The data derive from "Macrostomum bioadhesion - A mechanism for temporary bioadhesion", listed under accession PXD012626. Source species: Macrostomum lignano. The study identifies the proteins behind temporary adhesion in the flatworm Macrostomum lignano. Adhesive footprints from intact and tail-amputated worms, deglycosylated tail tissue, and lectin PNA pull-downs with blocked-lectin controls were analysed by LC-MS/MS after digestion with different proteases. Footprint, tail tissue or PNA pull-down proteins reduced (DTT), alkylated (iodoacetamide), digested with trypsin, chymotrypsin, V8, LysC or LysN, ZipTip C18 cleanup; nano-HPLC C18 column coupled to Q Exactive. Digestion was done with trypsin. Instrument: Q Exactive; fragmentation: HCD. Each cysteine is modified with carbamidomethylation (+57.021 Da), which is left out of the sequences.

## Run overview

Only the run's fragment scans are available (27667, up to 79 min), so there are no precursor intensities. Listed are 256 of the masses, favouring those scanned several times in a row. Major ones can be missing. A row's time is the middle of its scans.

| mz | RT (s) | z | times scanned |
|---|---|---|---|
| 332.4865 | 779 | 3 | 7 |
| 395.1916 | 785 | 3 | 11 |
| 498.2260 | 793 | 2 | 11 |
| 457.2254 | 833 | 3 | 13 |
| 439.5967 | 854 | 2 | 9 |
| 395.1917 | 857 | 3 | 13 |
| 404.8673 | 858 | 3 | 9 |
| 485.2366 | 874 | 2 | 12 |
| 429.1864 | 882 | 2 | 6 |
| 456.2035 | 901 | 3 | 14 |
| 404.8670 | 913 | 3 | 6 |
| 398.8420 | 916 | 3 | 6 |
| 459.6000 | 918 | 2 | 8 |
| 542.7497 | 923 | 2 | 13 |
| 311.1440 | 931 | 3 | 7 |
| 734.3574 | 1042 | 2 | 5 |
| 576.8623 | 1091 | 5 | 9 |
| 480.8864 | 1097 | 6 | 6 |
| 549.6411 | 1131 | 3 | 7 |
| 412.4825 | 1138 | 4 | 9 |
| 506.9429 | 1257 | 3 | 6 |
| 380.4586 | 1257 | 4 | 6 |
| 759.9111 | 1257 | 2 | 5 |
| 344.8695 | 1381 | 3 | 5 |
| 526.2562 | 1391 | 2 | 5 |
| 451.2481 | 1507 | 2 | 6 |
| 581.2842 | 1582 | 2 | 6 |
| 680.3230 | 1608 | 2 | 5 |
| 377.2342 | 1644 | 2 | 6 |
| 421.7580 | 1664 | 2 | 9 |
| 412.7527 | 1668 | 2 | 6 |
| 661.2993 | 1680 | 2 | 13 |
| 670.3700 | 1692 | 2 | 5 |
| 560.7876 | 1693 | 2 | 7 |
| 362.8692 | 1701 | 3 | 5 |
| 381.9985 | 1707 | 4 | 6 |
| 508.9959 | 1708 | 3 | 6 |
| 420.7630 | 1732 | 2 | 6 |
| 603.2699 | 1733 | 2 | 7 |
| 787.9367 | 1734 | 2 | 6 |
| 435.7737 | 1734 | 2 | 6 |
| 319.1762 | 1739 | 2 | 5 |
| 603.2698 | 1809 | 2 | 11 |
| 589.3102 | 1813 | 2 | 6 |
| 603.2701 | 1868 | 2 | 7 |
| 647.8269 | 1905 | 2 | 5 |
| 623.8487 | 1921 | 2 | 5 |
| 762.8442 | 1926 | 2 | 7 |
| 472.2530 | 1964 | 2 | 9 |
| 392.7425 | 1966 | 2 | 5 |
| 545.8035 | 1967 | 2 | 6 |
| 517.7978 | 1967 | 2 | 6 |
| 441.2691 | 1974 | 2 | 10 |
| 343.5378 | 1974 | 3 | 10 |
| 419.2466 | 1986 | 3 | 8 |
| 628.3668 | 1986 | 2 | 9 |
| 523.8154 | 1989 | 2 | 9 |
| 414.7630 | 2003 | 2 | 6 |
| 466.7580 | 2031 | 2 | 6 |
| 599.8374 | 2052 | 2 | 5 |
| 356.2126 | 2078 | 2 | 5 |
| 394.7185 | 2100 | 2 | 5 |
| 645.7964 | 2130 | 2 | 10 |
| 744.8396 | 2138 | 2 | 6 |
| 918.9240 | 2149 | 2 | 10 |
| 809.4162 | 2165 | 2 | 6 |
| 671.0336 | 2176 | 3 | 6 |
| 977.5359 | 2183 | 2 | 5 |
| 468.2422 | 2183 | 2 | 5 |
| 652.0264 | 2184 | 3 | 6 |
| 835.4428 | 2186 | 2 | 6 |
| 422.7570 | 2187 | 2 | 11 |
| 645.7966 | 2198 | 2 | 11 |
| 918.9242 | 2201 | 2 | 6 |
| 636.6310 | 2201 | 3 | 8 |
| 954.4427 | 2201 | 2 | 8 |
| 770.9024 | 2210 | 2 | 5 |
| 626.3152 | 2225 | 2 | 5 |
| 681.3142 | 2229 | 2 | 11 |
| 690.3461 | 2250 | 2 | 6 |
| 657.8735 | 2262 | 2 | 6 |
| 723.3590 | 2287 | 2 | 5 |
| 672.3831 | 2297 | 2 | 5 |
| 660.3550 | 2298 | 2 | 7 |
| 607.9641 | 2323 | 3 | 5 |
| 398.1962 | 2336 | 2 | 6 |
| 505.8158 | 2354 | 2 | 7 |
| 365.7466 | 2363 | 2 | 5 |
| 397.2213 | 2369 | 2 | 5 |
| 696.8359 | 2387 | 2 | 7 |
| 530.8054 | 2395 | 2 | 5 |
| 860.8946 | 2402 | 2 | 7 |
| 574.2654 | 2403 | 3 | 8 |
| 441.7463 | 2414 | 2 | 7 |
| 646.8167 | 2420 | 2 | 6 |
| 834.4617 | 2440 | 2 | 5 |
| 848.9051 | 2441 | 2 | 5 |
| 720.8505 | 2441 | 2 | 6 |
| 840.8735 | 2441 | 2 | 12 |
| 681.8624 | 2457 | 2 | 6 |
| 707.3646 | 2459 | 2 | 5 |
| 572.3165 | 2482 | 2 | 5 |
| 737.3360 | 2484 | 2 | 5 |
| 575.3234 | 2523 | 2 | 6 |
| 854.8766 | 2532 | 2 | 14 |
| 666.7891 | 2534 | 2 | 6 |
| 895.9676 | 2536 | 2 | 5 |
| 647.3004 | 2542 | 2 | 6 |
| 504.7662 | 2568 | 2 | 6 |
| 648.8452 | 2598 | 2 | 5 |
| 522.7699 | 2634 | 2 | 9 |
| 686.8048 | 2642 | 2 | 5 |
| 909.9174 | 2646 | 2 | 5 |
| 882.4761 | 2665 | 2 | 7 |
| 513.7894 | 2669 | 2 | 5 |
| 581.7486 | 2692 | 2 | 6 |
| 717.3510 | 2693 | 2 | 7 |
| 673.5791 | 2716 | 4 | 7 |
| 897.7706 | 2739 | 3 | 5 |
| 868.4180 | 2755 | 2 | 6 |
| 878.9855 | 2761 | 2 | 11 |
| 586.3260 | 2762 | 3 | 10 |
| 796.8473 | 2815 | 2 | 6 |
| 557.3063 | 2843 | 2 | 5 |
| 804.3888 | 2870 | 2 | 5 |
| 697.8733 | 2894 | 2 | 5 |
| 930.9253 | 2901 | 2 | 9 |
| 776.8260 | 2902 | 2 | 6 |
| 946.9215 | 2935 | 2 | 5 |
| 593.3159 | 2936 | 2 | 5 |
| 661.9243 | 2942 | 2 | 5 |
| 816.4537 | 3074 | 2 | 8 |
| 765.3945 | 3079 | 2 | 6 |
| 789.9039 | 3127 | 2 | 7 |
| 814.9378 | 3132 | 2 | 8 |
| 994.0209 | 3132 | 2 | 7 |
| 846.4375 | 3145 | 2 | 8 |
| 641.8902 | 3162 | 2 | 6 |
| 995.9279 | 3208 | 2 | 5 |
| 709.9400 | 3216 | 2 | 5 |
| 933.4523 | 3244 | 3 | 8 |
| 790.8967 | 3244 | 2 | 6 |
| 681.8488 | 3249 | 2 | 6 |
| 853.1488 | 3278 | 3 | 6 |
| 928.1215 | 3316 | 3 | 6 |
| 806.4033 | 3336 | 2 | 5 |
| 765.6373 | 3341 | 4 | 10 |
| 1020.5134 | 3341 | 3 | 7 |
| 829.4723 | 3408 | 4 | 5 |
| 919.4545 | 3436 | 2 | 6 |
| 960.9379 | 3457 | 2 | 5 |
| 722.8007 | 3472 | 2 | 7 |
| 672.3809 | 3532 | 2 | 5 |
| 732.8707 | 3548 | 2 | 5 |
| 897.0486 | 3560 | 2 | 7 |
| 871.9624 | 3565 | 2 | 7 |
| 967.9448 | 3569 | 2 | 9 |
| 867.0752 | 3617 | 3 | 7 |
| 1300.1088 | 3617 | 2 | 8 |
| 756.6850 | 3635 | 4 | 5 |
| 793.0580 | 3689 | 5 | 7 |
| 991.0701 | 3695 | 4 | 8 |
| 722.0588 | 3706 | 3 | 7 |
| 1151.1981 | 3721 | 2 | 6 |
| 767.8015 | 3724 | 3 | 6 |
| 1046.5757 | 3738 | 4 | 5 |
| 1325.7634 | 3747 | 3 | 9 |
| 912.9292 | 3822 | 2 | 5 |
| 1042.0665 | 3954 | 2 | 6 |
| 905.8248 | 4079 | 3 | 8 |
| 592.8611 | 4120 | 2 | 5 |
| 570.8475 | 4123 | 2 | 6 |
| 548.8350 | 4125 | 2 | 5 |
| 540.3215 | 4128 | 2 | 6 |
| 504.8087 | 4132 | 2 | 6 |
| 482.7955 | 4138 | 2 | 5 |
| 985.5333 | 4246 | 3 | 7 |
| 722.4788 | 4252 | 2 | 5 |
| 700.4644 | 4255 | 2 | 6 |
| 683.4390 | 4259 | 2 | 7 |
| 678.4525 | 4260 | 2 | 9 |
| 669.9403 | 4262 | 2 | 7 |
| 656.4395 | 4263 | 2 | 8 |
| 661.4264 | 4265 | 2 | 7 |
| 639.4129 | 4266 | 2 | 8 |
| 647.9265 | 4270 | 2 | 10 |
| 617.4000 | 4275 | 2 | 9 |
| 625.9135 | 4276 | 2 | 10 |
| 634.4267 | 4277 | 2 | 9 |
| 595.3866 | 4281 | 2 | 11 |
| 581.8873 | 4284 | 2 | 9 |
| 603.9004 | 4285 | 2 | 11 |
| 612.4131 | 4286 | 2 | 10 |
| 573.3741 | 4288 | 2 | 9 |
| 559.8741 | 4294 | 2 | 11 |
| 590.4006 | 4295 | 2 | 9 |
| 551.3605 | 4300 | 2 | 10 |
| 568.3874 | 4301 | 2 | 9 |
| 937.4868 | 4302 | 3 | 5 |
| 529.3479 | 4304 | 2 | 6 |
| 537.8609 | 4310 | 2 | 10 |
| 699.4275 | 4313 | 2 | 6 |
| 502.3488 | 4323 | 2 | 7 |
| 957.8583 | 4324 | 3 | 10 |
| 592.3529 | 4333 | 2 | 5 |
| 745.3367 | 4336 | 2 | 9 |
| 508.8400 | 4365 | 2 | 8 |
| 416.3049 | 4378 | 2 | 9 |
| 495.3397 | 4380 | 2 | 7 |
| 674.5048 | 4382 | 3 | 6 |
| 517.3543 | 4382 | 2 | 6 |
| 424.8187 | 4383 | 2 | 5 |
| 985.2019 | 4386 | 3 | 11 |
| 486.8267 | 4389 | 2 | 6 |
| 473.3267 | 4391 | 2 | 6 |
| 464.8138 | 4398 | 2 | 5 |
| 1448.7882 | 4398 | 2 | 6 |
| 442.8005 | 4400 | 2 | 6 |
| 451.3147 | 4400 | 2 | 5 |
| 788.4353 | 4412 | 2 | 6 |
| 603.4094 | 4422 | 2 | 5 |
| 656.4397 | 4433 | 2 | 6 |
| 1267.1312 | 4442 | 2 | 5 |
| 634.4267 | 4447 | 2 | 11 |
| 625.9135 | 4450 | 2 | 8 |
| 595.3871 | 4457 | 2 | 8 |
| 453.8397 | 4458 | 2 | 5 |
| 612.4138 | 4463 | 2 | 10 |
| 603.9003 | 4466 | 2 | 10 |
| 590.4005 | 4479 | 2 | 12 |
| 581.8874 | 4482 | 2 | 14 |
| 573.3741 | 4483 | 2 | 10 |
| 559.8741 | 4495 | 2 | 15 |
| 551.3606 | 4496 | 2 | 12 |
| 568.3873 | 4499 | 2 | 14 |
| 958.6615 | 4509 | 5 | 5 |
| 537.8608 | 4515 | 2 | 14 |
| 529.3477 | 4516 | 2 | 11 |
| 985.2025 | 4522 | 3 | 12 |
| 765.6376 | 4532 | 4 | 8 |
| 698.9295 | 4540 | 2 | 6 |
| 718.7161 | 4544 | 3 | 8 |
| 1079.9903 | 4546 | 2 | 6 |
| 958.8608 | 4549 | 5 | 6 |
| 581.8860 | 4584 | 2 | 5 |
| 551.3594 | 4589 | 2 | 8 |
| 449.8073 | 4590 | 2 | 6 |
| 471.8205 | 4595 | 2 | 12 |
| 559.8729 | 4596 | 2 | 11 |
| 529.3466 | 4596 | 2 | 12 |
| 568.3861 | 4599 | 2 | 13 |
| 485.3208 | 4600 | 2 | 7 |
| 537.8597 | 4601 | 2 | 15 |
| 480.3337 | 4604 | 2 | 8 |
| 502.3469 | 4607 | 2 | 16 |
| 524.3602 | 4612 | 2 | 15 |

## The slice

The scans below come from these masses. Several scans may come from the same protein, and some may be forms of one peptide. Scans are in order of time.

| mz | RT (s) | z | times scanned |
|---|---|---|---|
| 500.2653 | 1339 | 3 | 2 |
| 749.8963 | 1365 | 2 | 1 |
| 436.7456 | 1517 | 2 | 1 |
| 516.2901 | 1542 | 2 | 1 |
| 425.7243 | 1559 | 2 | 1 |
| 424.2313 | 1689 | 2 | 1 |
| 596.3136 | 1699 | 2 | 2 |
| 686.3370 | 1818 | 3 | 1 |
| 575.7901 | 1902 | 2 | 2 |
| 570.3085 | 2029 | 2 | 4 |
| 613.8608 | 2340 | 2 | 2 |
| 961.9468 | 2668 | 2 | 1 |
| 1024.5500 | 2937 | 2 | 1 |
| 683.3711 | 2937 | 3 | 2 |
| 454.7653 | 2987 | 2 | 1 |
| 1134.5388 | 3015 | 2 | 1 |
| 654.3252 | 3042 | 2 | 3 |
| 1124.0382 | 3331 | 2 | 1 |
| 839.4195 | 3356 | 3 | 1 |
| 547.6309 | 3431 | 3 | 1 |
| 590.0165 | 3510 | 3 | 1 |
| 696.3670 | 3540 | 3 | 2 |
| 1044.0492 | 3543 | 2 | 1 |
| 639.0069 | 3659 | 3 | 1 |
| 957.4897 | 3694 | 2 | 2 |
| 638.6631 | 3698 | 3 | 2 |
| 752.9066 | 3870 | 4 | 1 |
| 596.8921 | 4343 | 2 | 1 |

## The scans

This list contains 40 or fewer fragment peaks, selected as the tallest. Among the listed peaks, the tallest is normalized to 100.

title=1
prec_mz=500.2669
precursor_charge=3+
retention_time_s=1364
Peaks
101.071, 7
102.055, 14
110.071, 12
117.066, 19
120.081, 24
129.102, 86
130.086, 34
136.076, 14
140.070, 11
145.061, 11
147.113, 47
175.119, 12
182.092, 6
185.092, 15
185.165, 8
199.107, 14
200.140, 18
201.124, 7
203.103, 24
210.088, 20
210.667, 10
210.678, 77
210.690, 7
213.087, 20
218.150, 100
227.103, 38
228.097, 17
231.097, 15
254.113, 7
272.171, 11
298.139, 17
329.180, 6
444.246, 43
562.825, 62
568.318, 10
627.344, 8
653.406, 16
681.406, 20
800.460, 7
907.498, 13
Assignment: GSTEPVRGASIPEAK - strong, 90%
Protein: protein disulfide-isomerase (BOX15_Mlig030607g2, A0A267FNX4)
Peak assignments: 147.11 = y1; 218.15 = y2; 444.25 = y4; 562.83 = y11++; 627.34 = y12++; 145.06 = b2; 129.10 = y1-H2O; 130.09 = y1-NH3; 200.14 = y2-H2O; 201.12 = y2-NH3; 329.18 = y3-H2O; 228.10 = b3-H2O; 117.07 = a2; 298.14 = internal PEA; 568.32 = internal PVRGAS; 102.06 = imm E

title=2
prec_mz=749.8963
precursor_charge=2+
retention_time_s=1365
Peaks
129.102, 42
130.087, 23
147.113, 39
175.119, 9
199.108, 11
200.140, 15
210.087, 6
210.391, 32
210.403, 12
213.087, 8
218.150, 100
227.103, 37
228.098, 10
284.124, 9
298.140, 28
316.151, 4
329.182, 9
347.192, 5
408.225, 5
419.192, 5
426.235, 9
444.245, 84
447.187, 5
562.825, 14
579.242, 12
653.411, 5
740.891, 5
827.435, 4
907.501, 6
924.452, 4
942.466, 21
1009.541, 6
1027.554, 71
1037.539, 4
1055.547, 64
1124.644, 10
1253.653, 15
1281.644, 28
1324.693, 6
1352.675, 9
Same neutral mass as scan 1, at another charge and at about the same time. Shared peaks include that scan's y1, y2, y4 and y11++.
Assignment: GSTEPVRGASIPEAK - strong, 90%
Protein: protein disulfide-isomerase (BOX15_Mlig030607g2, A0A267FNX4)
Peak assignments: 147.11 = y1; 218.15 = y2; 347.19 = y3; 444.25 = y4; 1124.64 = y11; 562.83 = y11++; 942.47 = b10; 1055.55 = b11; 1281.64 = b13; 1352.68 = b14; 129.10 = y1-H2O; 130.09 = y1-NH3; 200.14 = y2-H2O; 329.18 = y3-H2O; 426.24 = y4-H2O; 228.10 = b3-H2O; 924.45 = b10-H2O; 1037.54 = b11-H2O; 1027.55 = a11; 1253.65 = a13; 1324.69 = a14; 740.89 = precursor-H2O++; 199.11 = internal EP-CO; 227.10 = internal EP; 298.14 = internal PEA

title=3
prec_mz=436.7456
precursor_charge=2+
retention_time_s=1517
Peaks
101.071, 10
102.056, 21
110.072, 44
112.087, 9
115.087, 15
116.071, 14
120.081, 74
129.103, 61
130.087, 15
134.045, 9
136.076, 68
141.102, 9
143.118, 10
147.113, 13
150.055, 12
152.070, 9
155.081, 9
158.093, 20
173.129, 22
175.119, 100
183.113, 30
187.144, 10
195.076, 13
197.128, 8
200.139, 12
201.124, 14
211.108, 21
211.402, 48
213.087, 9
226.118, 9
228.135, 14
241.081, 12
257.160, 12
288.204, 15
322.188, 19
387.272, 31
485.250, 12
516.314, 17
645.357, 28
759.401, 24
Assignment: LNEELVR - strong, 90%
Protein: EF-hand domain-containing protein (BOX15_Mlig007177g1, A0A267H552)
Peak assignments: 175.12 = y1; 387.27 = y3; 516.31 = y4; 645.36 = y5; 759.40 = y6; 228.14 = b2; 158.09 = y1-NH3; 257.16 = y2-NH3; 211.11 = b2-NH3; 200.14 = a2; 102.06 = imm E; 112.09 = imm R-NH3

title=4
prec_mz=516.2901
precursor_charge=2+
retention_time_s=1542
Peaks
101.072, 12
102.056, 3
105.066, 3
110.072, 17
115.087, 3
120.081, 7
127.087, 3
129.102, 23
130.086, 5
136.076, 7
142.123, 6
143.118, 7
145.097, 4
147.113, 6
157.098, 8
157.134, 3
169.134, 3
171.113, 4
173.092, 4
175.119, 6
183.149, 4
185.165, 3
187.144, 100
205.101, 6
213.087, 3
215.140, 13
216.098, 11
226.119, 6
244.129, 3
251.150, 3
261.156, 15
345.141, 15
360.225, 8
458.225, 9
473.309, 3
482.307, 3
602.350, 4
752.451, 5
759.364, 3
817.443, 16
Assignment: TISQELVNK - very strong, 99%
Protein: Calmodulin (A0A1I8G2U5)
Peak assignments: 147.11 = y1; 261.16 = y2; 360.23 = y3; 473.31 = y4; 602.35 = y5; 817.44 = y7; 215.14 = b2; 129.10 = y1-H2O; 130.09 = y1-NH3; 244.13 = y2-NH3; 187.14 = a2; 216.10 = internal SQ; 345.14 = internal SQE; 458.23 = internal ISQE; 101.07 = imm Q; 102.06 = imm E

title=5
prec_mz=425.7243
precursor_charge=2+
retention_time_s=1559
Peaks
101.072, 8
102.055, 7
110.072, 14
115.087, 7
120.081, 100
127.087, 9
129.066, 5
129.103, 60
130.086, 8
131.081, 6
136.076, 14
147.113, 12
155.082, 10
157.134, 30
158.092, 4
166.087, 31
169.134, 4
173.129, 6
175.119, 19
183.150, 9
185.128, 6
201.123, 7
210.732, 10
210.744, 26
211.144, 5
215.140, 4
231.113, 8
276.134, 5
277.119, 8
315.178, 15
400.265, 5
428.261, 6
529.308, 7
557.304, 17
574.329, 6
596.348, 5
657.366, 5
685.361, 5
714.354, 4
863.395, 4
Assignment: TGRIEQF - weak, 45% or TGRLEQF - weak, 45%
These differ only by I and L, which have the same mass.
Protein: Calmodulin (A0A1I8G2U5)
Peak assignments for the leading candidate: 166.09 = y1; 315.18 = b3; 428.26 = b4; 557.30 = b5; 685.36 = b6; 276.13 = y2-H2O; 277.12 = y2-NH3; 131.08 = a2; 400.27 = a4; 529.31 = a5; 657.37 = a6; 101.07 = imm Q; 102.06 = imm E; 120.08 = imm F

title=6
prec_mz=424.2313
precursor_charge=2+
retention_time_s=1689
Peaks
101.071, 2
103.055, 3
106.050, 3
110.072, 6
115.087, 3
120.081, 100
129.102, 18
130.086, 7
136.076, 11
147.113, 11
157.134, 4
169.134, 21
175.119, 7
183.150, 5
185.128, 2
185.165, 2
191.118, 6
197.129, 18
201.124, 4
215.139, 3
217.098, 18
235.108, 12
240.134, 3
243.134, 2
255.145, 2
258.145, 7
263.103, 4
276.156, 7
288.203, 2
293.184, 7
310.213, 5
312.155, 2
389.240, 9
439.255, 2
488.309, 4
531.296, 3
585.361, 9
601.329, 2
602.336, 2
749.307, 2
Assignment: no reliable match

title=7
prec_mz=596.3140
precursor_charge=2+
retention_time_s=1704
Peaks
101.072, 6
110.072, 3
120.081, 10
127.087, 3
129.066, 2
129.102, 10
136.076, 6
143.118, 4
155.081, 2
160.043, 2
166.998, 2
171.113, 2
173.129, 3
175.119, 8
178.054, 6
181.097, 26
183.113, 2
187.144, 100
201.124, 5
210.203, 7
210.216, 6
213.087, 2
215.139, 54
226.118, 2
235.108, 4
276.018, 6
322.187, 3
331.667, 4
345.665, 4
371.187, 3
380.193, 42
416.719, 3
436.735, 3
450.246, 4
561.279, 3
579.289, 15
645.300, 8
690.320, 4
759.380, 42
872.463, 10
Assignment: not identified

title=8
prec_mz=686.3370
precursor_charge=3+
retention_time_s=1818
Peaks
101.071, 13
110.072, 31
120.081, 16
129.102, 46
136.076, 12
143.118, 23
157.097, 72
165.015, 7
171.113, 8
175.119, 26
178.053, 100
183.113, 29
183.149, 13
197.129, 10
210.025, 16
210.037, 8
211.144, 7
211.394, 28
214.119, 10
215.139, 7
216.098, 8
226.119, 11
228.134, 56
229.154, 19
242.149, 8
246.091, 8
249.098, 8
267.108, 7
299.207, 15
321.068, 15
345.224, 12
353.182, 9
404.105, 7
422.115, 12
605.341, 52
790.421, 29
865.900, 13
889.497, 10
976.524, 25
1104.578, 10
Assignment: VGAVNMDEHQSVGQPYGIR - very strong, 99%
Protein: protein disulfide-isomerase (BOX15_Mlig030607g2, A0A267FNX4)
Peak assignments: 175.12 = y1; 345.22 = y3; 605.34 = y5; 790.42 = y7; 889.50 = y8; 976.52 = y9; 1104.58 = y10; 865.90 = y15++; 157.10 = b2; 228.13 = b3; 129.10 = a2; 143.12 = internal AV-CO; 171.11 = internal AV; 214.12 = internal VN; 216.10 = internal QS; 226.12 = internal QP; 246.09 = internal NM; 249.10 = internal EH-H2O; 267.11 = internal EH; 101.07 = imm Q; 110.07 = imm H; 136.08 = imm Y

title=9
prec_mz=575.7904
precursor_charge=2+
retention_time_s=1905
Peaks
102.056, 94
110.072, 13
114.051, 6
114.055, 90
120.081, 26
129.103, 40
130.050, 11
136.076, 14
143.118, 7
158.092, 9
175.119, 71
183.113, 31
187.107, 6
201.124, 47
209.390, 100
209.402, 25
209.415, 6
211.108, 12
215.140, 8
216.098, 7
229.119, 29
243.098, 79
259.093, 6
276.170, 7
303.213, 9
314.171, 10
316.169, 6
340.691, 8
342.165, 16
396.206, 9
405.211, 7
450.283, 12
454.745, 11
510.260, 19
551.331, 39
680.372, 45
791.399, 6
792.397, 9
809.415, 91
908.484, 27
Assignment: [Acetyl]-AEVEETFKR - very strong, 99%
Protein: Roadblock/LAMTOR2 domain-containing protein (BOX15_Mlig029386g2, A0A267FK86)
Peak assignments: 175.12 = y1; 303.21 = y2; 450.28 = y3; 551.33 = y4; 276.17 = y4++; 680.37 = y5; 340.69 = y5++; 809.42 = y6; 405.21 = y6++; 908.48 = y7; 454.75 = y7++; 114.06 = b1; 243.10 = b2; 342.17 = b3; 158.09 = y1-NH3; 791.40 = y6-H2O; 396.21 = y6-H2O++; 510.26 = y8-H2O++; 314.17 = a3; 201.12 = internal EV-CO; 211.11 = internal EV-H2O; 229.12 = internal EV; 259.09 = internal EE; 102.06 = imm E; 120.08 = imm F

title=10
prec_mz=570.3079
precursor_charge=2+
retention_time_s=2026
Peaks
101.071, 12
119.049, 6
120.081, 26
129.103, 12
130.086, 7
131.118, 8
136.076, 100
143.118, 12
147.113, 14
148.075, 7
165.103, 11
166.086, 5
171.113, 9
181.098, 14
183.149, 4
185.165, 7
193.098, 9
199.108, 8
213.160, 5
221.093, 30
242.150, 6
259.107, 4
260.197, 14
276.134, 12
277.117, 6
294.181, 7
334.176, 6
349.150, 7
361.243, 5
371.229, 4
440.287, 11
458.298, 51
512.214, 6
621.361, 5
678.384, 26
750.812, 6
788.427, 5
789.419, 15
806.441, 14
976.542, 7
Assignment: YGIQGYPTIK - very strong, 99%
Protein: protein disulfide-isomerase (BOX15_Mlig030607g2, A0A267FNX4)
Peak assignments: 147.11 = y1; 260.20 = y2; 361.24 = y3; 458.30 = y4; 621.36 = y5; 678.38 = y6; 806.44 = y7; 976.54 = y9; 221.09 = b2; 334.18 = b3; 129.10 = y1-H2O; 130.09 = y1-NH3; 440.29 = y4-H2O; 788.43 = y7-H2O; 789.42 = y7-NH3; 193.10 = a2; 143.12 = internal GI-CO; 171.11 = internal GI; 181.10 = internal PT-H2O; 199.11 = internal PT; 242.15 = internal IQ; 349.15 = internal QGY; 101.07 = imm Q; 136.08 = imm Y

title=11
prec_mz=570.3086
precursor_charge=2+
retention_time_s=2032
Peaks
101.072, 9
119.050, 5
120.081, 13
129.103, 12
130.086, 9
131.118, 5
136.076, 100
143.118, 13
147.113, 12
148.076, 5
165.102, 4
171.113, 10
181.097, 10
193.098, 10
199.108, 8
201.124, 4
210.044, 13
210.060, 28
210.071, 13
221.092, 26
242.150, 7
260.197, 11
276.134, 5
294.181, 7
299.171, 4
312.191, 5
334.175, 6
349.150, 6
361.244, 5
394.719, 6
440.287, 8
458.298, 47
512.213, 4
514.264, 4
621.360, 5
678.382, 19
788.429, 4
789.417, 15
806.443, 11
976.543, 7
Same precursor as scan 10 and at about the same time. Recurring here: that scan's y1, y2, y3, y4, y5, y6, y7 and y9.
Assignment: YGIQGYPTIK - very strong, 99%
Protein: protein disulfide-isomerase (BOX15_Mlig030607g2, A0A267FNX4)
Peak assignments: 147.11 = y1; 260.20 = y2; 361.24 = y3; 458.30 = y4; 621.36 = y5; 678.38 = y6; 806.44 = y7; 976.54 = y9; 221.09 = b2; 334.18 = b3; 129.10 = y1-H2O; 130.09 = y1-NH3; 440.29 = y4-H2O; 788.43 = y7-H2O; 789.42 = y7-NH3; 394.72 = y7-H2O++; 193.10 = a2; 143.12 = internal GI-CO; 171.11 = internal GI; 181.10 = internal PT-H2O; 199.11 = internal PT; 242.15 = internal IQ; 294.18 = internal PTI-H2O; 299.17 = internal GIQ; 312.19 = internal PTI; 349.15 = internal QGY; 101.07 = imm Q; 136.08 = imm Y

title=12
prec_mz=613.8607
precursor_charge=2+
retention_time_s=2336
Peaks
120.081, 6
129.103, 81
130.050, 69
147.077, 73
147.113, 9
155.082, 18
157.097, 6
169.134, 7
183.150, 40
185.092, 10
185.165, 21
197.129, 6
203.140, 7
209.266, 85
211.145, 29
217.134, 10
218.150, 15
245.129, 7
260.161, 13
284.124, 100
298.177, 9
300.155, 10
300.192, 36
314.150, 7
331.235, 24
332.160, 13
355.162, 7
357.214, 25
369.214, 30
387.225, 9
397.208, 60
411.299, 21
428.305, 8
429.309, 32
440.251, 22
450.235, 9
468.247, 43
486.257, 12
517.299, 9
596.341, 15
Assignment: VLKPTPFSPLQ - strong, 90%
Protein: NIPSNAP domain-containing protein (A0A1I8IJR7)
Peak assignments: 147.08 = y1; 260.16 = y2; 357.21 = y3; 130.05 = y1-NH3; 185.17 = a2; 298.18 = internal SPL; 314.15 = internal PFS-H2O; 332.16 = internal PFS; 120.08 = imm F

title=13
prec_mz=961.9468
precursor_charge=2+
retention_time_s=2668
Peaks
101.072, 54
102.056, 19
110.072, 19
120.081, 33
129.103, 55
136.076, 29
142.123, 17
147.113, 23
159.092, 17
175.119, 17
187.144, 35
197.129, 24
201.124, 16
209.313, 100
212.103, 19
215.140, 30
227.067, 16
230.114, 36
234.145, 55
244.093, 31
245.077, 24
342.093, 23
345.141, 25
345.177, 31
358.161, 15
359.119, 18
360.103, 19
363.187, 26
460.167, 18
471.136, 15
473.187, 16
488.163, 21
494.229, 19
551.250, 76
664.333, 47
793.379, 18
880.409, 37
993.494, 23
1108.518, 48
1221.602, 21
Assignment: ITQDDEIDLSELGMESK - very strong, 99%
Protein: protein disulfide-isomerase (BOX15_Mlig030607g2, A0A267FNX4)
Peak assignments: 147.11 = y1; 234.15 = y2; 363.19 = y3; 494.23 = y4; 551.25 = y5; 664.33 = y6; 793.38 = y7; 880.41 = y8; 993.49 = y9; 1108.52 = y10; 1221.60 = y11; 215.14 = b2; 129.10 = y1-H2O; 345.18 = y3-H2O; 197.13 = b2-H2O; 187.14 = a2; 201.12 = internal LS; 212.10 = internal TQ-H2O; 227.07 = internal DE-H2O; 230.11 = internal TQ; 244.09 = internal QD; 245.08 = internal DE; 342.09 = internal DDE-H2O; 345.14 = internal TQD; 358.16 = internal DEI; 359.12 = internal QDD; 360.10 = internal DDE; 460.17 = internal TQDD; 473.19 = internal DDEI; 488.16 = internal QDDE; 101.07 = imm Q; 102.06 = imm E

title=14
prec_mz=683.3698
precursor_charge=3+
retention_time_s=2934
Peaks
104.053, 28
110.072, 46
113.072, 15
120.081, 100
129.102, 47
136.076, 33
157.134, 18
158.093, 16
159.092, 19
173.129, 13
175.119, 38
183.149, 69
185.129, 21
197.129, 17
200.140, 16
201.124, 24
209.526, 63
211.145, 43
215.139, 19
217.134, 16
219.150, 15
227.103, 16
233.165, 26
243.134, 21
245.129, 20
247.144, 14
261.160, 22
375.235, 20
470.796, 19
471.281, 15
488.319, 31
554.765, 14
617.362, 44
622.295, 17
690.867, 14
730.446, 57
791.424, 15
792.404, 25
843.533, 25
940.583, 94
Assignment: IEHQNLGMNAPLLEISLR - moderate, 75%
Peak assignments: 175.12 = y1; 375.24 = y3; 488.32 = y4; 617.36 = y5; 730.45 = y6; 843.53 = y7; 940.58 = y8; 470.80 = y8++; 243.13 = b2; 622.30 = b5; 792.40 = b7; 554.77 = b10++; 158.09 = y1-NH3; 215.14 = a2; 173.13 = internal IS-CO; 183.15 = internal PL-CO; 201.12 = internal IS; 211.15 = internal PL; 104.05 = imm M; 110.07 = imm H

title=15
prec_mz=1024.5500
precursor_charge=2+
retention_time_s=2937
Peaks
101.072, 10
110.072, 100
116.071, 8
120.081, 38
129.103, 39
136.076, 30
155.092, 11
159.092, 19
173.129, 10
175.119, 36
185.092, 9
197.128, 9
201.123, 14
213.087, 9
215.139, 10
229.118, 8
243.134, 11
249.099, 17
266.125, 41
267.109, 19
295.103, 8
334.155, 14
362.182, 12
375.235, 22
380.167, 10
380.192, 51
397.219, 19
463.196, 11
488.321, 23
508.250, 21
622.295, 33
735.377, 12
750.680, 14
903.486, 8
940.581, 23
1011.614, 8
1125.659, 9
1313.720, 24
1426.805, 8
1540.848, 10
Assignment: IEHQNLGMNAPLLEISLR - moderate, 75%
Peak assignments: 175.12 = y1; 375.24 = y3; 488.32 = y4; 940.58 = y8; 1011.61 = y9; 1125.66 = y10; 1313.72 = y12; 1426.81 = y13; 1540.85 = y14; 903.49 = y16++; 243.13 = b2; 380.19 = b3; 508.25 = b4; 622.30 = b5; 735.38 = b6; 362.18 = b3-H2O; 215.14 = a2; 173.13 = internal IS-CO; 201.12 = internal IS; 249.10 = internal EH-H2O; 266.13 = internal HQ; 267.11 = internal EH; 380.17 = internal HQN; 101.07 = imm Q; 110.07 = imm H

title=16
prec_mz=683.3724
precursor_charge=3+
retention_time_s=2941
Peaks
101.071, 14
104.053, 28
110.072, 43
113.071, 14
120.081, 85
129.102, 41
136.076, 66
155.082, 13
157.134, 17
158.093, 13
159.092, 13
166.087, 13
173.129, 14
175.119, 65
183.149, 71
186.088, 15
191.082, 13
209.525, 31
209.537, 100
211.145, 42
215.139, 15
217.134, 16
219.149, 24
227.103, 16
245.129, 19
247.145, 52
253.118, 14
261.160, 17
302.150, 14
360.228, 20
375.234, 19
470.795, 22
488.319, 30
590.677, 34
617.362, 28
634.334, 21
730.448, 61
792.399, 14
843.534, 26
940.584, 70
Assignment: IEHQNLGMNAPLLEISLR - weak, 40%
Peak assignments: 175.12 = y1; 375.23 = y3; 488.32 = y4; 617.36 = y5; 730.45 = y6; 843.53 = y7; 940.58 = y8; 470.80 = y8++; 792.40 = b7; 158.09 = y1-NH3; 215.14 = a2; 101.07 = imm Q; 104.05 = imm M; 110.07 = imm H

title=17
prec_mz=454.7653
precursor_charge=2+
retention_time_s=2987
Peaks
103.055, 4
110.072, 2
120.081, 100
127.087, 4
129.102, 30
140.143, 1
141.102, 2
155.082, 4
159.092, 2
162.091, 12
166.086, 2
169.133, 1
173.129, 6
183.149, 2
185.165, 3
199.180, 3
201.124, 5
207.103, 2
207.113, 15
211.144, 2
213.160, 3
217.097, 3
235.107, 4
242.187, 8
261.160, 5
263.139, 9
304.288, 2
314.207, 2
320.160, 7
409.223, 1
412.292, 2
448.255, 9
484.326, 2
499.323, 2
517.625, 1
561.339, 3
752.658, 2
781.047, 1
Assignment: FSLLKGPF - very strong, 99%
Protein: protein disulfide-isomerase (BOX15_Mlig030607g2, A0A267FNX4)
Peak assignments: 166.09 = y1; 263.14 = y2; 320.16 = y3; 448.26 = y4; 561.34 = y5; 235.11 = b2; 217.10 = b2-H2O; 207.11 = a2; 127.09 = internal GP-CO; 155.08 = internal GP; 173.13 = internal SL-CO; 201.12 = internal SL; 242.19 = internal LK; 314.21 = internal SLL; 412.29 = internal LLKG; 120.08 = imm F

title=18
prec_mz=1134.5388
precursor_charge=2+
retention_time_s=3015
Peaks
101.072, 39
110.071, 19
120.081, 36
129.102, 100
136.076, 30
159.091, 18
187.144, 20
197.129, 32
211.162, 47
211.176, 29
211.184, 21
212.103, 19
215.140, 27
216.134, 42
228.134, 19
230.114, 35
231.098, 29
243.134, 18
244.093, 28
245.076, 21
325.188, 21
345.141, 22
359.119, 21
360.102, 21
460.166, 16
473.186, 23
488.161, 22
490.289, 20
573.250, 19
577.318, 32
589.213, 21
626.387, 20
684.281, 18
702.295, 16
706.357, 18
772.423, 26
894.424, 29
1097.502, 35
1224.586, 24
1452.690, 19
Assignment: ITQDDEIDLSELGMESKTEL at M+2 - strong, 90%
Protein: protein disulfide-isomerase (BOX15_Mlig030607g2, A0A267FNX4)
Peak assignments: 490.29 = y4; 577.32 = y5; 706.36 = y6; 894.42 = y8; 215.14 = b2; 573.25 = b5; 702.30 = b6; 243.13 = y2-H2O; 197.13 = b2-H2O; 325.19 = b3-H2O; 684.28 = b6-H2O; 187.14 = a2; 345.14 = internal TQD; 359.12 = internal QDD; 360.10 = internal DDE; 460.17 = internal TQDD; 473.19 = internal DDEI; 488.16 = internal QDDE; 101.07 = imm Q

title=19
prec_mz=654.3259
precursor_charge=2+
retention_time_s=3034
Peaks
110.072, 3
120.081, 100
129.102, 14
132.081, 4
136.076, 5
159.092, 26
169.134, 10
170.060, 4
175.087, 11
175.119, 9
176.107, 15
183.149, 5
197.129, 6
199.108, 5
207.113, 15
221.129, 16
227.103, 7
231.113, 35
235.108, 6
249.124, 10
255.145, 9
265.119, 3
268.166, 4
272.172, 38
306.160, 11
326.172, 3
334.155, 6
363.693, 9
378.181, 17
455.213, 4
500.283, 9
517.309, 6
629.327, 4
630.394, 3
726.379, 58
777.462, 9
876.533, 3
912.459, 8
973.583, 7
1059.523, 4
Assignment: FTFWPEVEPR - very strong, 99%
Protein: NIPSNAP domain-containing protein (A0A1I8IJR7)
Peak assignments: 175.12 = y1; 272.17 = y2; 500.28 = y4; 629.33 = y5; 726.38 = y6; 363.69 = y6++; 912.46 = y7; 1059.52 = y8; 249.12 = b2; 255.15 = y2-NH3; 306.16 = y5-H2O++; 231.11 = b2-H2O; 378.18 = b3-H2O; 221.13 = a2; 199.11 = internal PE-CO; 227.10 = internal PE; 326.17 = internal PEV; 334.16 = internal FW; 455.21 = internal PEVE; 120.08 = imm F; 159.09 = imm W

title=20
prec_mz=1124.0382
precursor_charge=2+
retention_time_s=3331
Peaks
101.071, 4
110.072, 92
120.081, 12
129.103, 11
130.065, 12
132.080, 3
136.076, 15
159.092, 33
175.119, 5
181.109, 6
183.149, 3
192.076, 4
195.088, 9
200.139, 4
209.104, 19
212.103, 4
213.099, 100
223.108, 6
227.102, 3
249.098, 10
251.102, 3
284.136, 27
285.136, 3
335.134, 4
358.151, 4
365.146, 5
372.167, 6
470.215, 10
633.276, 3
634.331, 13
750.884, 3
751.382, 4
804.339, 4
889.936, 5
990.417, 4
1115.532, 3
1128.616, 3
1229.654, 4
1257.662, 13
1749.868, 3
Assignment: SYNLRPGNLLEWGNYWAHG - very strong, 99%
Protein: NIPSNAP domain-containing protein (A0A1I8IJR7)
Peak assignments: 213.10 = y2; 284.14 = y3; 470.22 = y4; 633.28 = y5; 804.34 = y7; 990.42 = y8; 251.10 = b2; 365.15 = b3; 634.33 = b5; 1128.62 = b10; 1257.66 = b11; 750.88 = b13++; 195.09 = y2-H2O; 223.11 = a2; 1115.53 = precursor-NH3++; 181.11 = internal AH-CO; 209.10 = internal AH; 335.13 = internal GNY; 358.15 = internal WGN; 110.07 = imm H; 136.08 = imm Y; 159.09 = imm W; 751.38 = b13++ isotope

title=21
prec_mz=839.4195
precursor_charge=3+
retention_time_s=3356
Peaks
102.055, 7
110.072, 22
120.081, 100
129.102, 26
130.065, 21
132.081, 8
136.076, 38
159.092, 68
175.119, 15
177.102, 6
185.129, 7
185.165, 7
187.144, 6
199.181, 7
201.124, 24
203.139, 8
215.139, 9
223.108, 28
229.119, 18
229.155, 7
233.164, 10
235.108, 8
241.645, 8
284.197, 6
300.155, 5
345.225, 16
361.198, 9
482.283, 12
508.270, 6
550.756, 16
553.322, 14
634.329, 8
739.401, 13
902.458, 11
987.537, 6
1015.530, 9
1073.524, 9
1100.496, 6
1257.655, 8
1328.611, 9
Relative to scan 20, this peptide measures about 269.17 Da heavier. The peaks in common include that scan's b5 and b11. Shifted by that mass: that scan's y2 to 482.28 (y4 here), y3 to 553.32 (y5 here), y4 to 739.40 (y6 here), y7 to 1073.52 (y9 here).
Assignment: SYNLRPGNLLEWGNYWAHGLR - strong, 90%
Protein: NIPSNAP domain-containing protein (A0A1I8IJR7)
Peak assignments: 175.12 = y1; 345.23 = y3; 482.28 = y4; 241.65 = y4++; 553.32 = y5; 739.40 = y6; 1073.52 = y9; 634.33 = b5; 902.46 = b8; 1015.53 = b9; 508.27 = b9++; 1257.66 = b11; 223.11 = a2; 987.54 = a9; 102.06 = imm E; 110.07 = imm H; 136.08 = imm Y; 159.09 = imm W

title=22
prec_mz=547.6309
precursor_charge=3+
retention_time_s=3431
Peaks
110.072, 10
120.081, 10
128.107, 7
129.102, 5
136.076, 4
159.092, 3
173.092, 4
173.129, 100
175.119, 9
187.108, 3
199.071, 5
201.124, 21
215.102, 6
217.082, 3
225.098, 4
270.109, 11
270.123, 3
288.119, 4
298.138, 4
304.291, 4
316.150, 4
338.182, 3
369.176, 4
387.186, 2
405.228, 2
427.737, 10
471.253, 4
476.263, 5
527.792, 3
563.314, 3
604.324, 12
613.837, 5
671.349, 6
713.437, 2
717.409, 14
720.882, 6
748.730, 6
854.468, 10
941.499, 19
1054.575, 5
Assignment: SIVDTALSHLQAMVR - very strong, 99%
Protein: protein disulfide-isomerase (BOX15_Mlig030607g2, A0A267FNX4)
Peak assignments: 175.12 = y1; 405.23 = y3; 476.26 = y4; 604.32 = y5; 717.41 = y6; 854.47 = y7; 427.74 = y7++; 941.50 = y8; 471.25 = y8++; 1054.58 = y9; 527.79 = y9++; 563.31 = y10++; 613.84 = y11++; 671.35 = y12++; 720.88 = y13++; 201.12 = b2; 173.13 = a2; 173.09 = internal TA; 187.11 = internal VD-CO; 199.07 = internal DT-H2O; 215.10 = internal VD; 217.08 = internal DT; 225.10 = internal SH; 270.11 = internal DTA-H2O; 288.12 = internal DTA; 298.14 = internal VDT-H2O; 316.15 = internal VDT; 338.18 = internal LSH; 387.19 = internal VDTA; 110.07 = imm H

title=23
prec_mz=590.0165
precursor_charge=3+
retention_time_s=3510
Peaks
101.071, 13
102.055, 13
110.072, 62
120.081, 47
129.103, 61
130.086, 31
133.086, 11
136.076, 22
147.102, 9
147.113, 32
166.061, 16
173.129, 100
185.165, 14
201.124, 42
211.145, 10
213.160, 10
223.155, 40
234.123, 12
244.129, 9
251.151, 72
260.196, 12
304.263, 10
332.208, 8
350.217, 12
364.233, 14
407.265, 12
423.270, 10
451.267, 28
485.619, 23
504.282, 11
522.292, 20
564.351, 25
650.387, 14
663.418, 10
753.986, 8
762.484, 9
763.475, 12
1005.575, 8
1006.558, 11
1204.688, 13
Assignment: TVIHIVVNELKDFLK - very strong, 99%
Protein: dynamin GTPase (A0A1I8GRH8)
Peak assignments: 147.11 = y1; 260.20 = y2; 407.27 = y3; 522.29 = y4; 650.39 = y5; 763.48 = y6; 1006.56 = y8; 1204.69 = y10; 485.62 = y12+++; 201.12 = b2; 451.27 = b4; 564.35 = b5; 663.42 = b6; 332.21 = b6++; 762.48 = b7; 1005.58 = b9; 129.10 = y1-H2O; 130.09 = y1-NH3; 504.28 = y4-H2O; 173.13 = a2; 423.27 = a4; 185.17 = internal VI-CO; 213.16 = internal VI; 223.16 = internal IH-CO; 244.13 = internal KD; 251.15 = internal IH; 350.22 = internal VIH; 364.23 = internal IHI; 102.06 = imm E; 110.07 = imm H; 120.08 = imm F

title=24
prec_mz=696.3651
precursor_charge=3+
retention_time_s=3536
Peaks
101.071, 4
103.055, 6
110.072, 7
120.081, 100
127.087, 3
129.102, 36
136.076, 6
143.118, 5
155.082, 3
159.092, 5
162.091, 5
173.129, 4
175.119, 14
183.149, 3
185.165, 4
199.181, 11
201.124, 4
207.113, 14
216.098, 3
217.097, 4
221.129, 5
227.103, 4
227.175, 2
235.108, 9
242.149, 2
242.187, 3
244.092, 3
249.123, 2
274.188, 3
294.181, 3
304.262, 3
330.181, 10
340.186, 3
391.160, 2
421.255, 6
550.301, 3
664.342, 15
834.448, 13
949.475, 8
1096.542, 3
Assignment: FSLLKGPFTFDGINEFVR - strong, 90%
Protein: protein disulfide-isomerase (BOX15_Mlig030607g2, A0A267FNX4)
Peak assignments: 175.12 = y1; 274.19 = y2; 421.26 = y3; 550.30 = y4; 664.34 = y5; 834.45 = y7; 949.48 = y8; 1096.54 = y9; 235.11 = b2; 217.10 = b2-H2O; 330.18 = b3-H2O; 207.11 = a2; 127.09 = internal GP-CO; 155.08 = internal GP; 173.13 = internal SL-CO; 199.18 = internal LL-CO; 201.12 = internal SL; 216.10 = internal NE-CO; 221.13 = internal FT-CO; 227.18 = internal LL; 242.19 = internal LK; 244.09 = internal NE; 249.12 = internal FT; 391.16 = internal NEF; 120.08 = imm F

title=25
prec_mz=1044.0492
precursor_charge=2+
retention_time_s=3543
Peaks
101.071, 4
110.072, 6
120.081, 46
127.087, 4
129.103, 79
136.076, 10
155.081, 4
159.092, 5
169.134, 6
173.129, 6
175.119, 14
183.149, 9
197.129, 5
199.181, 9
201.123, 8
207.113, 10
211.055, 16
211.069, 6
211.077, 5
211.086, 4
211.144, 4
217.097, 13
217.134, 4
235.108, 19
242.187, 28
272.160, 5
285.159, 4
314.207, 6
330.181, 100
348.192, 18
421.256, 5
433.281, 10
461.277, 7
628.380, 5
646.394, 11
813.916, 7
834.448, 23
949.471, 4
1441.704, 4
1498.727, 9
The same neutral mass as scan 24, in a different charge state and at about the same time. Recurring here: that scan's b2, y1, y3, y7 and y8.
Assignment: FSLLKGPFTFDGINEFVR - very strong, 99%
Protein: protein disulfide-isomerase (BOX15_Mlig030607g2, A0A267FNX4)
Peak assignments: 175.12 = y1; 421.26 = y3; 834.45 = y7; 949.47 = y8; 1441.70 = y12; 1498.73 = y13; 813.92 = y14++; 235.11 = b2; 348.19 = b3; 461.28 = b4; 646.39 = b6; 217.10 = b2-H2O; 330.18 = b3-H2O; 628.38 = b6-H2O; 207.11 = a2; 433.28 = a4; 127.09 = internal GP-CO; 155.08 = internal GP; 173.13 = internal SL-CO; 201.12 = internal SL; 242.19 = internal LK; 314.21 = internal SLL; 120.08 = imm F

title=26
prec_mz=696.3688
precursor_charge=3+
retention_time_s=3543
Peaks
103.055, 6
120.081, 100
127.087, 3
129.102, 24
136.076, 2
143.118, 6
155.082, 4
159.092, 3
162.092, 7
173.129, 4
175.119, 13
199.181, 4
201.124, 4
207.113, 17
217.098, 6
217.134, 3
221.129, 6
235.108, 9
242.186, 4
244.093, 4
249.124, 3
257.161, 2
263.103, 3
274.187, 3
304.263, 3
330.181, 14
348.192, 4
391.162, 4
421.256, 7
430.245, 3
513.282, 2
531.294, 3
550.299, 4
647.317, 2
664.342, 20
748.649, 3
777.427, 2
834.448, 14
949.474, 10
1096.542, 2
The same neutral mass as scan 25, in a different charge state and at about the same time. Shared peaks include that scan's b2, b3, y1, y3, y7 and y8.
Assignment: FSLLKGPFTFDGINEFVR - very strong, 99%
Protein: protein disulfide-isomerase (BOX15_Mlig030607g2, A0A267FNX4)
Peak assignments: 175.12 = y1; 274.19 = y2; 421.26 = y3; 550.30 = y4; 664.34 = y5; 777.43 = y6; 834.45 = y7; 949.47 = y8; 1096.54 = y9; 235.11 = b2; 348.19 = b3; 257.16 = y2-NH3; 647.32 = y5-NH3; 217.10 = b2-H2O; 330.18 = b3-H2O; 207.11 = a2; 127.09 = internal GP-CO; 155.08 = internal GP; 173.13 = internal SL-CO; 201.12 = internal SL; 221.13 = internal FT-CO; 242.19 = internal LK; 244.09 = internal NE; 249.12 = internal FT; 263.10 = internal FD; 391.16 = internal NEF; 430.25 = internal KGPF; 120.08 = imm F

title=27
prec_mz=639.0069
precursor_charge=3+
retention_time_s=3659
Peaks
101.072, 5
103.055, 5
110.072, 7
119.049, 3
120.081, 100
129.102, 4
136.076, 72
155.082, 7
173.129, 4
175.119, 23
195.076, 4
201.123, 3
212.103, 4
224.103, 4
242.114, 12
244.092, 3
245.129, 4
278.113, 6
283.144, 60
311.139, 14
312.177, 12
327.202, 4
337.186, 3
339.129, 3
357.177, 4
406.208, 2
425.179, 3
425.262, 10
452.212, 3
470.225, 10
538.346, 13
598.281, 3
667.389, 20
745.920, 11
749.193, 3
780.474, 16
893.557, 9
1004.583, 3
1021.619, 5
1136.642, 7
Assignment: FYNPGSLDQLLELLHR - very strong, 99%
Protein: FAD-binding PCMH-type domain-containing protein (BOX15_Mlig031927g2, A0A267DNQ0)
Peak assignments: 175.12 = y1; 312.18 = y2; 425.26 = y3; 538.35 = y4; 667.39 = y5; 780.47 = y6; 893.56 = y7; 1021.62 = y8; 1136.64 = y9; 745.92 = y13++; 311.14 = b2; 425.18 = b3; 1004.58 = y8-NH3; 283.14 = a2; 155.08 = internal PG; 173.13 = internal SL-CO; 201.12 = internal SL; 212.10 = internal NP; 224.10 = internal PGS-H2O; 242.11 = internal PGS; 244.09 = internal DQ; 278.11 = internal YN; 357.18 = internal LDQ; 470.23 = internal PGSLD; 598.28 = internal PGSLDQ; 101.07 = imm Q; 110.07 = imm H; 120.08 = imm F; 136.08 = imm Y

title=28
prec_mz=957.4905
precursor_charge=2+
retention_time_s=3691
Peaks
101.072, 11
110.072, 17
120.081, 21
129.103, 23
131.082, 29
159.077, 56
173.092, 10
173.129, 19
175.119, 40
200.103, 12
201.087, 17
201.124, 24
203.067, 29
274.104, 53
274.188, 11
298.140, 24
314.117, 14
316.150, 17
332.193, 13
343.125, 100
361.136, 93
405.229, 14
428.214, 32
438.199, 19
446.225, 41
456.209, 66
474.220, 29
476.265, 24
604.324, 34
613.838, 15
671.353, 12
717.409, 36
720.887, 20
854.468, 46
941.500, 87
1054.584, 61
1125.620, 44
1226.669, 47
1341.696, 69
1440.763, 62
Compared with scan 22, this peptide measures about 273.10 Da heavier. Shared peaks include scan 22's y5, y6, y7, y8, y9, y11++, y12++ and y13++. Shifted by that mass: that scan's b2 to 474.22 (b5 here).
Assignment: SADSIVDTALSHLQAMVR - very strong, 99%
Protein: protein disulfide-isomerase (BOX15_Mlig030607g2, A0A267FNX4)
Peak assignments: 175.12 = y1; 274.19 = y2; 405.23 = y3; 476.27 = y4; 604.32 = y5; 717.41 = y6; 854.47 = y7; 941.50 = y8; 1054.58 = y9; 1125.62 = y10; 1226.67 = y11; 613.84 = y11++; 1341.70 = y12; 671.35 = y12++; 1440.76 = y13; 720.89 = y13++; 159.08 = b2; 274.10 = b3; 361.14 = b4; 474.22 = b5; 343.13 = b4-H2O; 456.21 = b5-H2O; 131.08 = a2; 446.23 = a5; 173.09 = internal TA; 173.13 = internal SI-CO; 200.10 = internal QA; 201.12 = internal SI; 203.07 = internal DS; 298.14 = internal DSI-H2O; 316.15 = internal DSI; 101.07 = imm Q; 110.07 = imm H

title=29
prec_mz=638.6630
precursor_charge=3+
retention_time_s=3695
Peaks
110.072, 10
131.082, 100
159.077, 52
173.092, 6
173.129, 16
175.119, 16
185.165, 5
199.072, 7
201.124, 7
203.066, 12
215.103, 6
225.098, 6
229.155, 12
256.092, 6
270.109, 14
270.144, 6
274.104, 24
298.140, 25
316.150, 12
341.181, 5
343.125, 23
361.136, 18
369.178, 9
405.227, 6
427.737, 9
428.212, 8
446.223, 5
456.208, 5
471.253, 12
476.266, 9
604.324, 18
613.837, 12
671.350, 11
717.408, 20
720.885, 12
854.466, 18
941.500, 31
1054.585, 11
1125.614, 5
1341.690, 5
Same neutral mass as scan 28, in a different charge state and at about the same time. The peaks in common include scan 28's y7, y8, y9, y10, y11++, y12, y12++ and y13++.
Assignment: SADSIVDTALSHLQAMVR - very strong, 99%
Protein: protein disulfide-isomerase (BOX15_Mlig030607g2, A0A267FNX4)
Peak assignments: 175.12 = y1; 405.23 = y3; 476.27 = y4; 604.32 = y5; 717.41 = y6; 854.47 = y7; 427.74 = y7++; 941.50 = y8; 471.25 = y8++; 1054.59 = y9; 1125.61 = y10; 613.84 = y11++; 1341.69 = y12; 671.35 = y12++; 720.89 = y13++; 159.08 = b2; 274.10 = b3; 361.14 = b4; 256.09 = b3-H2O; 343.13 = b4-H2O; 456.21 = b5-H2O; 131.08 = a2; 173.09 = internal TA; 173.13 = internal SI-CO; 201.12 = internal SI; 203.07 = internal DS; 215.10 = internal VD; 225.10 = internal SH; 298.14 = internal DSI-H2O; 316.15 = internal DSI; 110.07 = imm H

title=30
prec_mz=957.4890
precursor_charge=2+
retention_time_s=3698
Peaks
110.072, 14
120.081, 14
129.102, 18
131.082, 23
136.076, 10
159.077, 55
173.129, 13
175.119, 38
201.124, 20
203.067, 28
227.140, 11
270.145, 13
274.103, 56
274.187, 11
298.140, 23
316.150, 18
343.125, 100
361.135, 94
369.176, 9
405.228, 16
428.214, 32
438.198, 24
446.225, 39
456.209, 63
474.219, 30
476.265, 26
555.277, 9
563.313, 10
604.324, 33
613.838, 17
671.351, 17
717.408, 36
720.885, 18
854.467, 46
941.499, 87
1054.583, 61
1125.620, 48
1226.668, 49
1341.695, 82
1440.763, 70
The same precursor as scan 28 and at about the same time. Shared peaks include scan 28's y9, y10, y11, y11++, y12, y12++, y13 and y13++.
Assignment: SADSIVDTALSHLQAMVR - very strong, 99%
Protein: protein disulfide-isomerase (BOX15_Mlig030607g2, A0A267FNX4)
Peak assignments: 175.12 = y1; 274.19 = y2; 405.23 = y3; 476.27 = y4; 604.32 = y5; 717.41 = y6; 854.47 = y7; 941.50 = y8; 1054.58 = y9; 1125.62 = y10; 563.31 = y10++; 1226.67 = y11; 613.84 = y11++; 1341.70 = y12; 671.35 = y12++; 1440.76 = y13; 720.89 = y13++; 159.08 = b2; 274.10 = b3; 361.14 = b4; 474.22 = b5; 343.13 = b4-H2O; 456.21 = b5-H2O; 555.28 = b6-H2O; 131.08 = a2; 446.23 = a5; 173.13 = internal SI-CO; 201.12 = internal SI; 203.07 = internal DS; 298.14 = internal DSI-H2O; 316.15 = internal DSI; 110.07 = imm H

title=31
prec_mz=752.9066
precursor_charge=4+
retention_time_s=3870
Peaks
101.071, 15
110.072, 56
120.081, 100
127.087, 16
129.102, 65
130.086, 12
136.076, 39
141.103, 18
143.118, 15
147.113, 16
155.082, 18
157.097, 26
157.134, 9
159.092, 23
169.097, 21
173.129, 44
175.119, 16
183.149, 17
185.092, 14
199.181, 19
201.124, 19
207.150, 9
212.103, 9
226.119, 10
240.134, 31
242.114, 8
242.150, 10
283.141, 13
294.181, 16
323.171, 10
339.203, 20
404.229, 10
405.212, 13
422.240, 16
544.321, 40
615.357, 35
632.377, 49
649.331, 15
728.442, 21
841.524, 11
Assignment: SPGPAPAALGSLLLMDHLAHAAGIDPIQFK - weak, 60%
Protein: FAD-binding PCMH-type domain-containing protein (BOX15_Mlig031927g2, A0A267DNQ0), if the peptide is right
Peak assignments: 147.11 = y1; 294.18 = y2; 422.24 = y3; 632.38 = y5; 185.09 = b2; 242.11 = b3; 649.33 = b8; 129.10 = y1-H2O; 130.09 = y1-NH3; 404.23 = y3-H2O; 405.21 = y3-NH3; 157.10 = a2; 127.09 = internal PG-CO; 141.10 = internal PA-CO; 155.08 = internal PG; 169.10 = internal PA; 173.13 = internal SL-CO; 201.12 = internal SL; 226.12 = internal GPA; 240.13 = internal APA; 242.15 = internal IQ; 323.17 = internal PGPA; 339.20 = internal PIQ; 101.07 = imm Q; 110.07 = imm H; 120.08 = imm F

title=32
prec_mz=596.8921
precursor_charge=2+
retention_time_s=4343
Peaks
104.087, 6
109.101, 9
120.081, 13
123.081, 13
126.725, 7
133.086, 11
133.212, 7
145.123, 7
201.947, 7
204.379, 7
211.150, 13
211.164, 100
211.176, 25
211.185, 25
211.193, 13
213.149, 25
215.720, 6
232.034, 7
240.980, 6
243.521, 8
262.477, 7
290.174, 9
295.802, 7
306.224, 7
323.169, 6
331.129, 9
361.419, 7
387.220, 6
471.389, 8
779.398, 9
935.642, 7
Assignment: none found

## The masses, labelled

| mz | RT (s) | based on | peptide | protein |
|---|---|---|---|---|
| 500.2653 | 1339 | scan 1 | GSTEPVRGASIPEAK | protein disulfide-isomerase (A0A267FNX4) |
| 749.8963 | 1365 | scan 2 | GSTEPVRGASIPEAK | protein disulfide-isomerase (A0A267FNX4) |
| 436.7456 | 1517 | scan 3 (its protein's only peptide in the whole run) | LNEELVR | EF-hand domain-containing protein (A0A267H552) (rests on one peptide) |
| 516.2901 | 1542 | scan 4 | TISQELVNK | Calmodulin (A0A1I8G2U5) |
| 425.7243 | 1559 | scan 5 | TGRIEQF (I or L uncertain) | Calmodulin (A0A1I8G2U5) |
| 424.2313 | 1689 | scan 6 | unassigned | - |
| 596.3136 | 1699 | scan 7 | unassigned | - |
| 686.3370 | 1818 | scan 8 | VGAVNMDEHQSVGQPYGIR | protein disulfide-isomerase (A0A267FNX4) |
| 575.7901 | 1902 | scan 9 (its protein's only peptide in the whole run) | [Acetyl]-AEVEETFKR | Roadblock/LAMTOR2 domain-containing protein (A0A267FK86) (rests on one peptide) |
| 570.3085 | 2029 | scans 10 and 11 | YGIQGYPTIK | protein disulfide-isomerase (A0A267FNX4) |
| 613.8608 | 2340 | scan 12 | VLKPTPFSPLQ | NIPSNAP domain-containing protein (A0A1I8IJR7) |
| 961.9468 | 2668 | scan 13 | ITQDDEIDLSELGMESK | protein disulfide-isomerase (A0A267FNX4) |
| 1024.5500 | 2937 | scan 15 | IEHQNLGMNAPLLEISLR (uncertain) | - |
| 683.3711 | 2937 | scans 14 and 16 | IEHQNLGMNAPLLEISLR (uncertain) | - |
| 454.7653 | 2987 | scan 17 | FSLLKGPF | protein disulfide-isomerase (A0A267FNX4) |
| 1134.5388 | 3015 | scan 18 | ITQDDEIDLSELGMESKTEL at M+2 | protein disulfide-isomerase (A0A267FNX4) |
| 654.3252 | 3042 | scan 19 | FTFWPEVEPR | NIPSNAP domain-containing protein (A0A1I8IJR7) |
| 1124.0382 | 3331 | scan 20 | SYNLRPGNLLEWGNYWAHG | NIPSNAP domain-containing protein (A0A1I8IJR7) |
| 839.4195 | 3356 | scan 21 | SYNLRPGNLLEWGNYWAHGLR | NIPSNAP domain-containing protein (A0A1I8IJR7) |
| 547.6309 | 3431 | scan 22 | SIVDTALSHLQAMVR | protein disulfide-isomerase (A0A267FNX4) |
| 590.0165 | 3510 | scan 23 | TVIHIVVNELKDFLK | dynamin GTPase (A0A1I8GRH8) |
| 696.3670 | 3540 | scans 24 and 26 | FSLLKGPFTFDGINEFVR | protein disulfide-isomerase (A0A267FNX4) |
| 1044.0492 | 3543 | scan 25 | FSLLKGPFTFDGINEFVR | protein disulfide-isomerase (A0A267FNX4) |
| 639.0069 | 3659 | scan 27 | FYNPGSLDQLLELLHR | FAD-binding PCMH-type domain-containing protein (A0A267DNQ0) |
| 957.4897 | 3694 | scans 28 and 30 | SADSIVDTALSHLQAMVR | protein disulfide-isomerase (A0A267FNX4) |
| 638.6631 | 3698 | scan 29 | SADSIVDTALSHLQAMVR | protein disulfide-isomerase (A0A267FNX4) |
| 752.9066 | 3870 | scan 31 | SPGPAPAALGSLLLMDHLAHAAGIDPIQFK (uncertain) | FAD-binding PCMH-type domain-containing protein (A0A267DNQ0), if the peptide is right |
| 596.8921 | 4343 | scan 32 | unassigned | - |

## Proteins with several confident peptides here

- Scans 1, 2, 8, 10, 11, 13, 17, 18, 22, 24, 25, 26, 28, 29 and 30: 9 peptides of protein disulfide-isomerase (BOX15_Mlig030607g2, A0A267FNX4). These scans cover residues 117-135, 158-175, 262-271, 403-420, 427-441 and 453-472 of its 472 residues.
- Scans 4 and 5: 2 peptides of Calmodulin (A0A1I8G2U5). These scans cover residues 991-999 and 1021-1027 of its 1073 residues.
- Scans 12, 19, 20 and 21: 4 peptides of NIPSNAP domain-containing protein (A0A1I8IJR7). These scans cover residues 384-393, 403-423 and 488-498 of its 498 residues.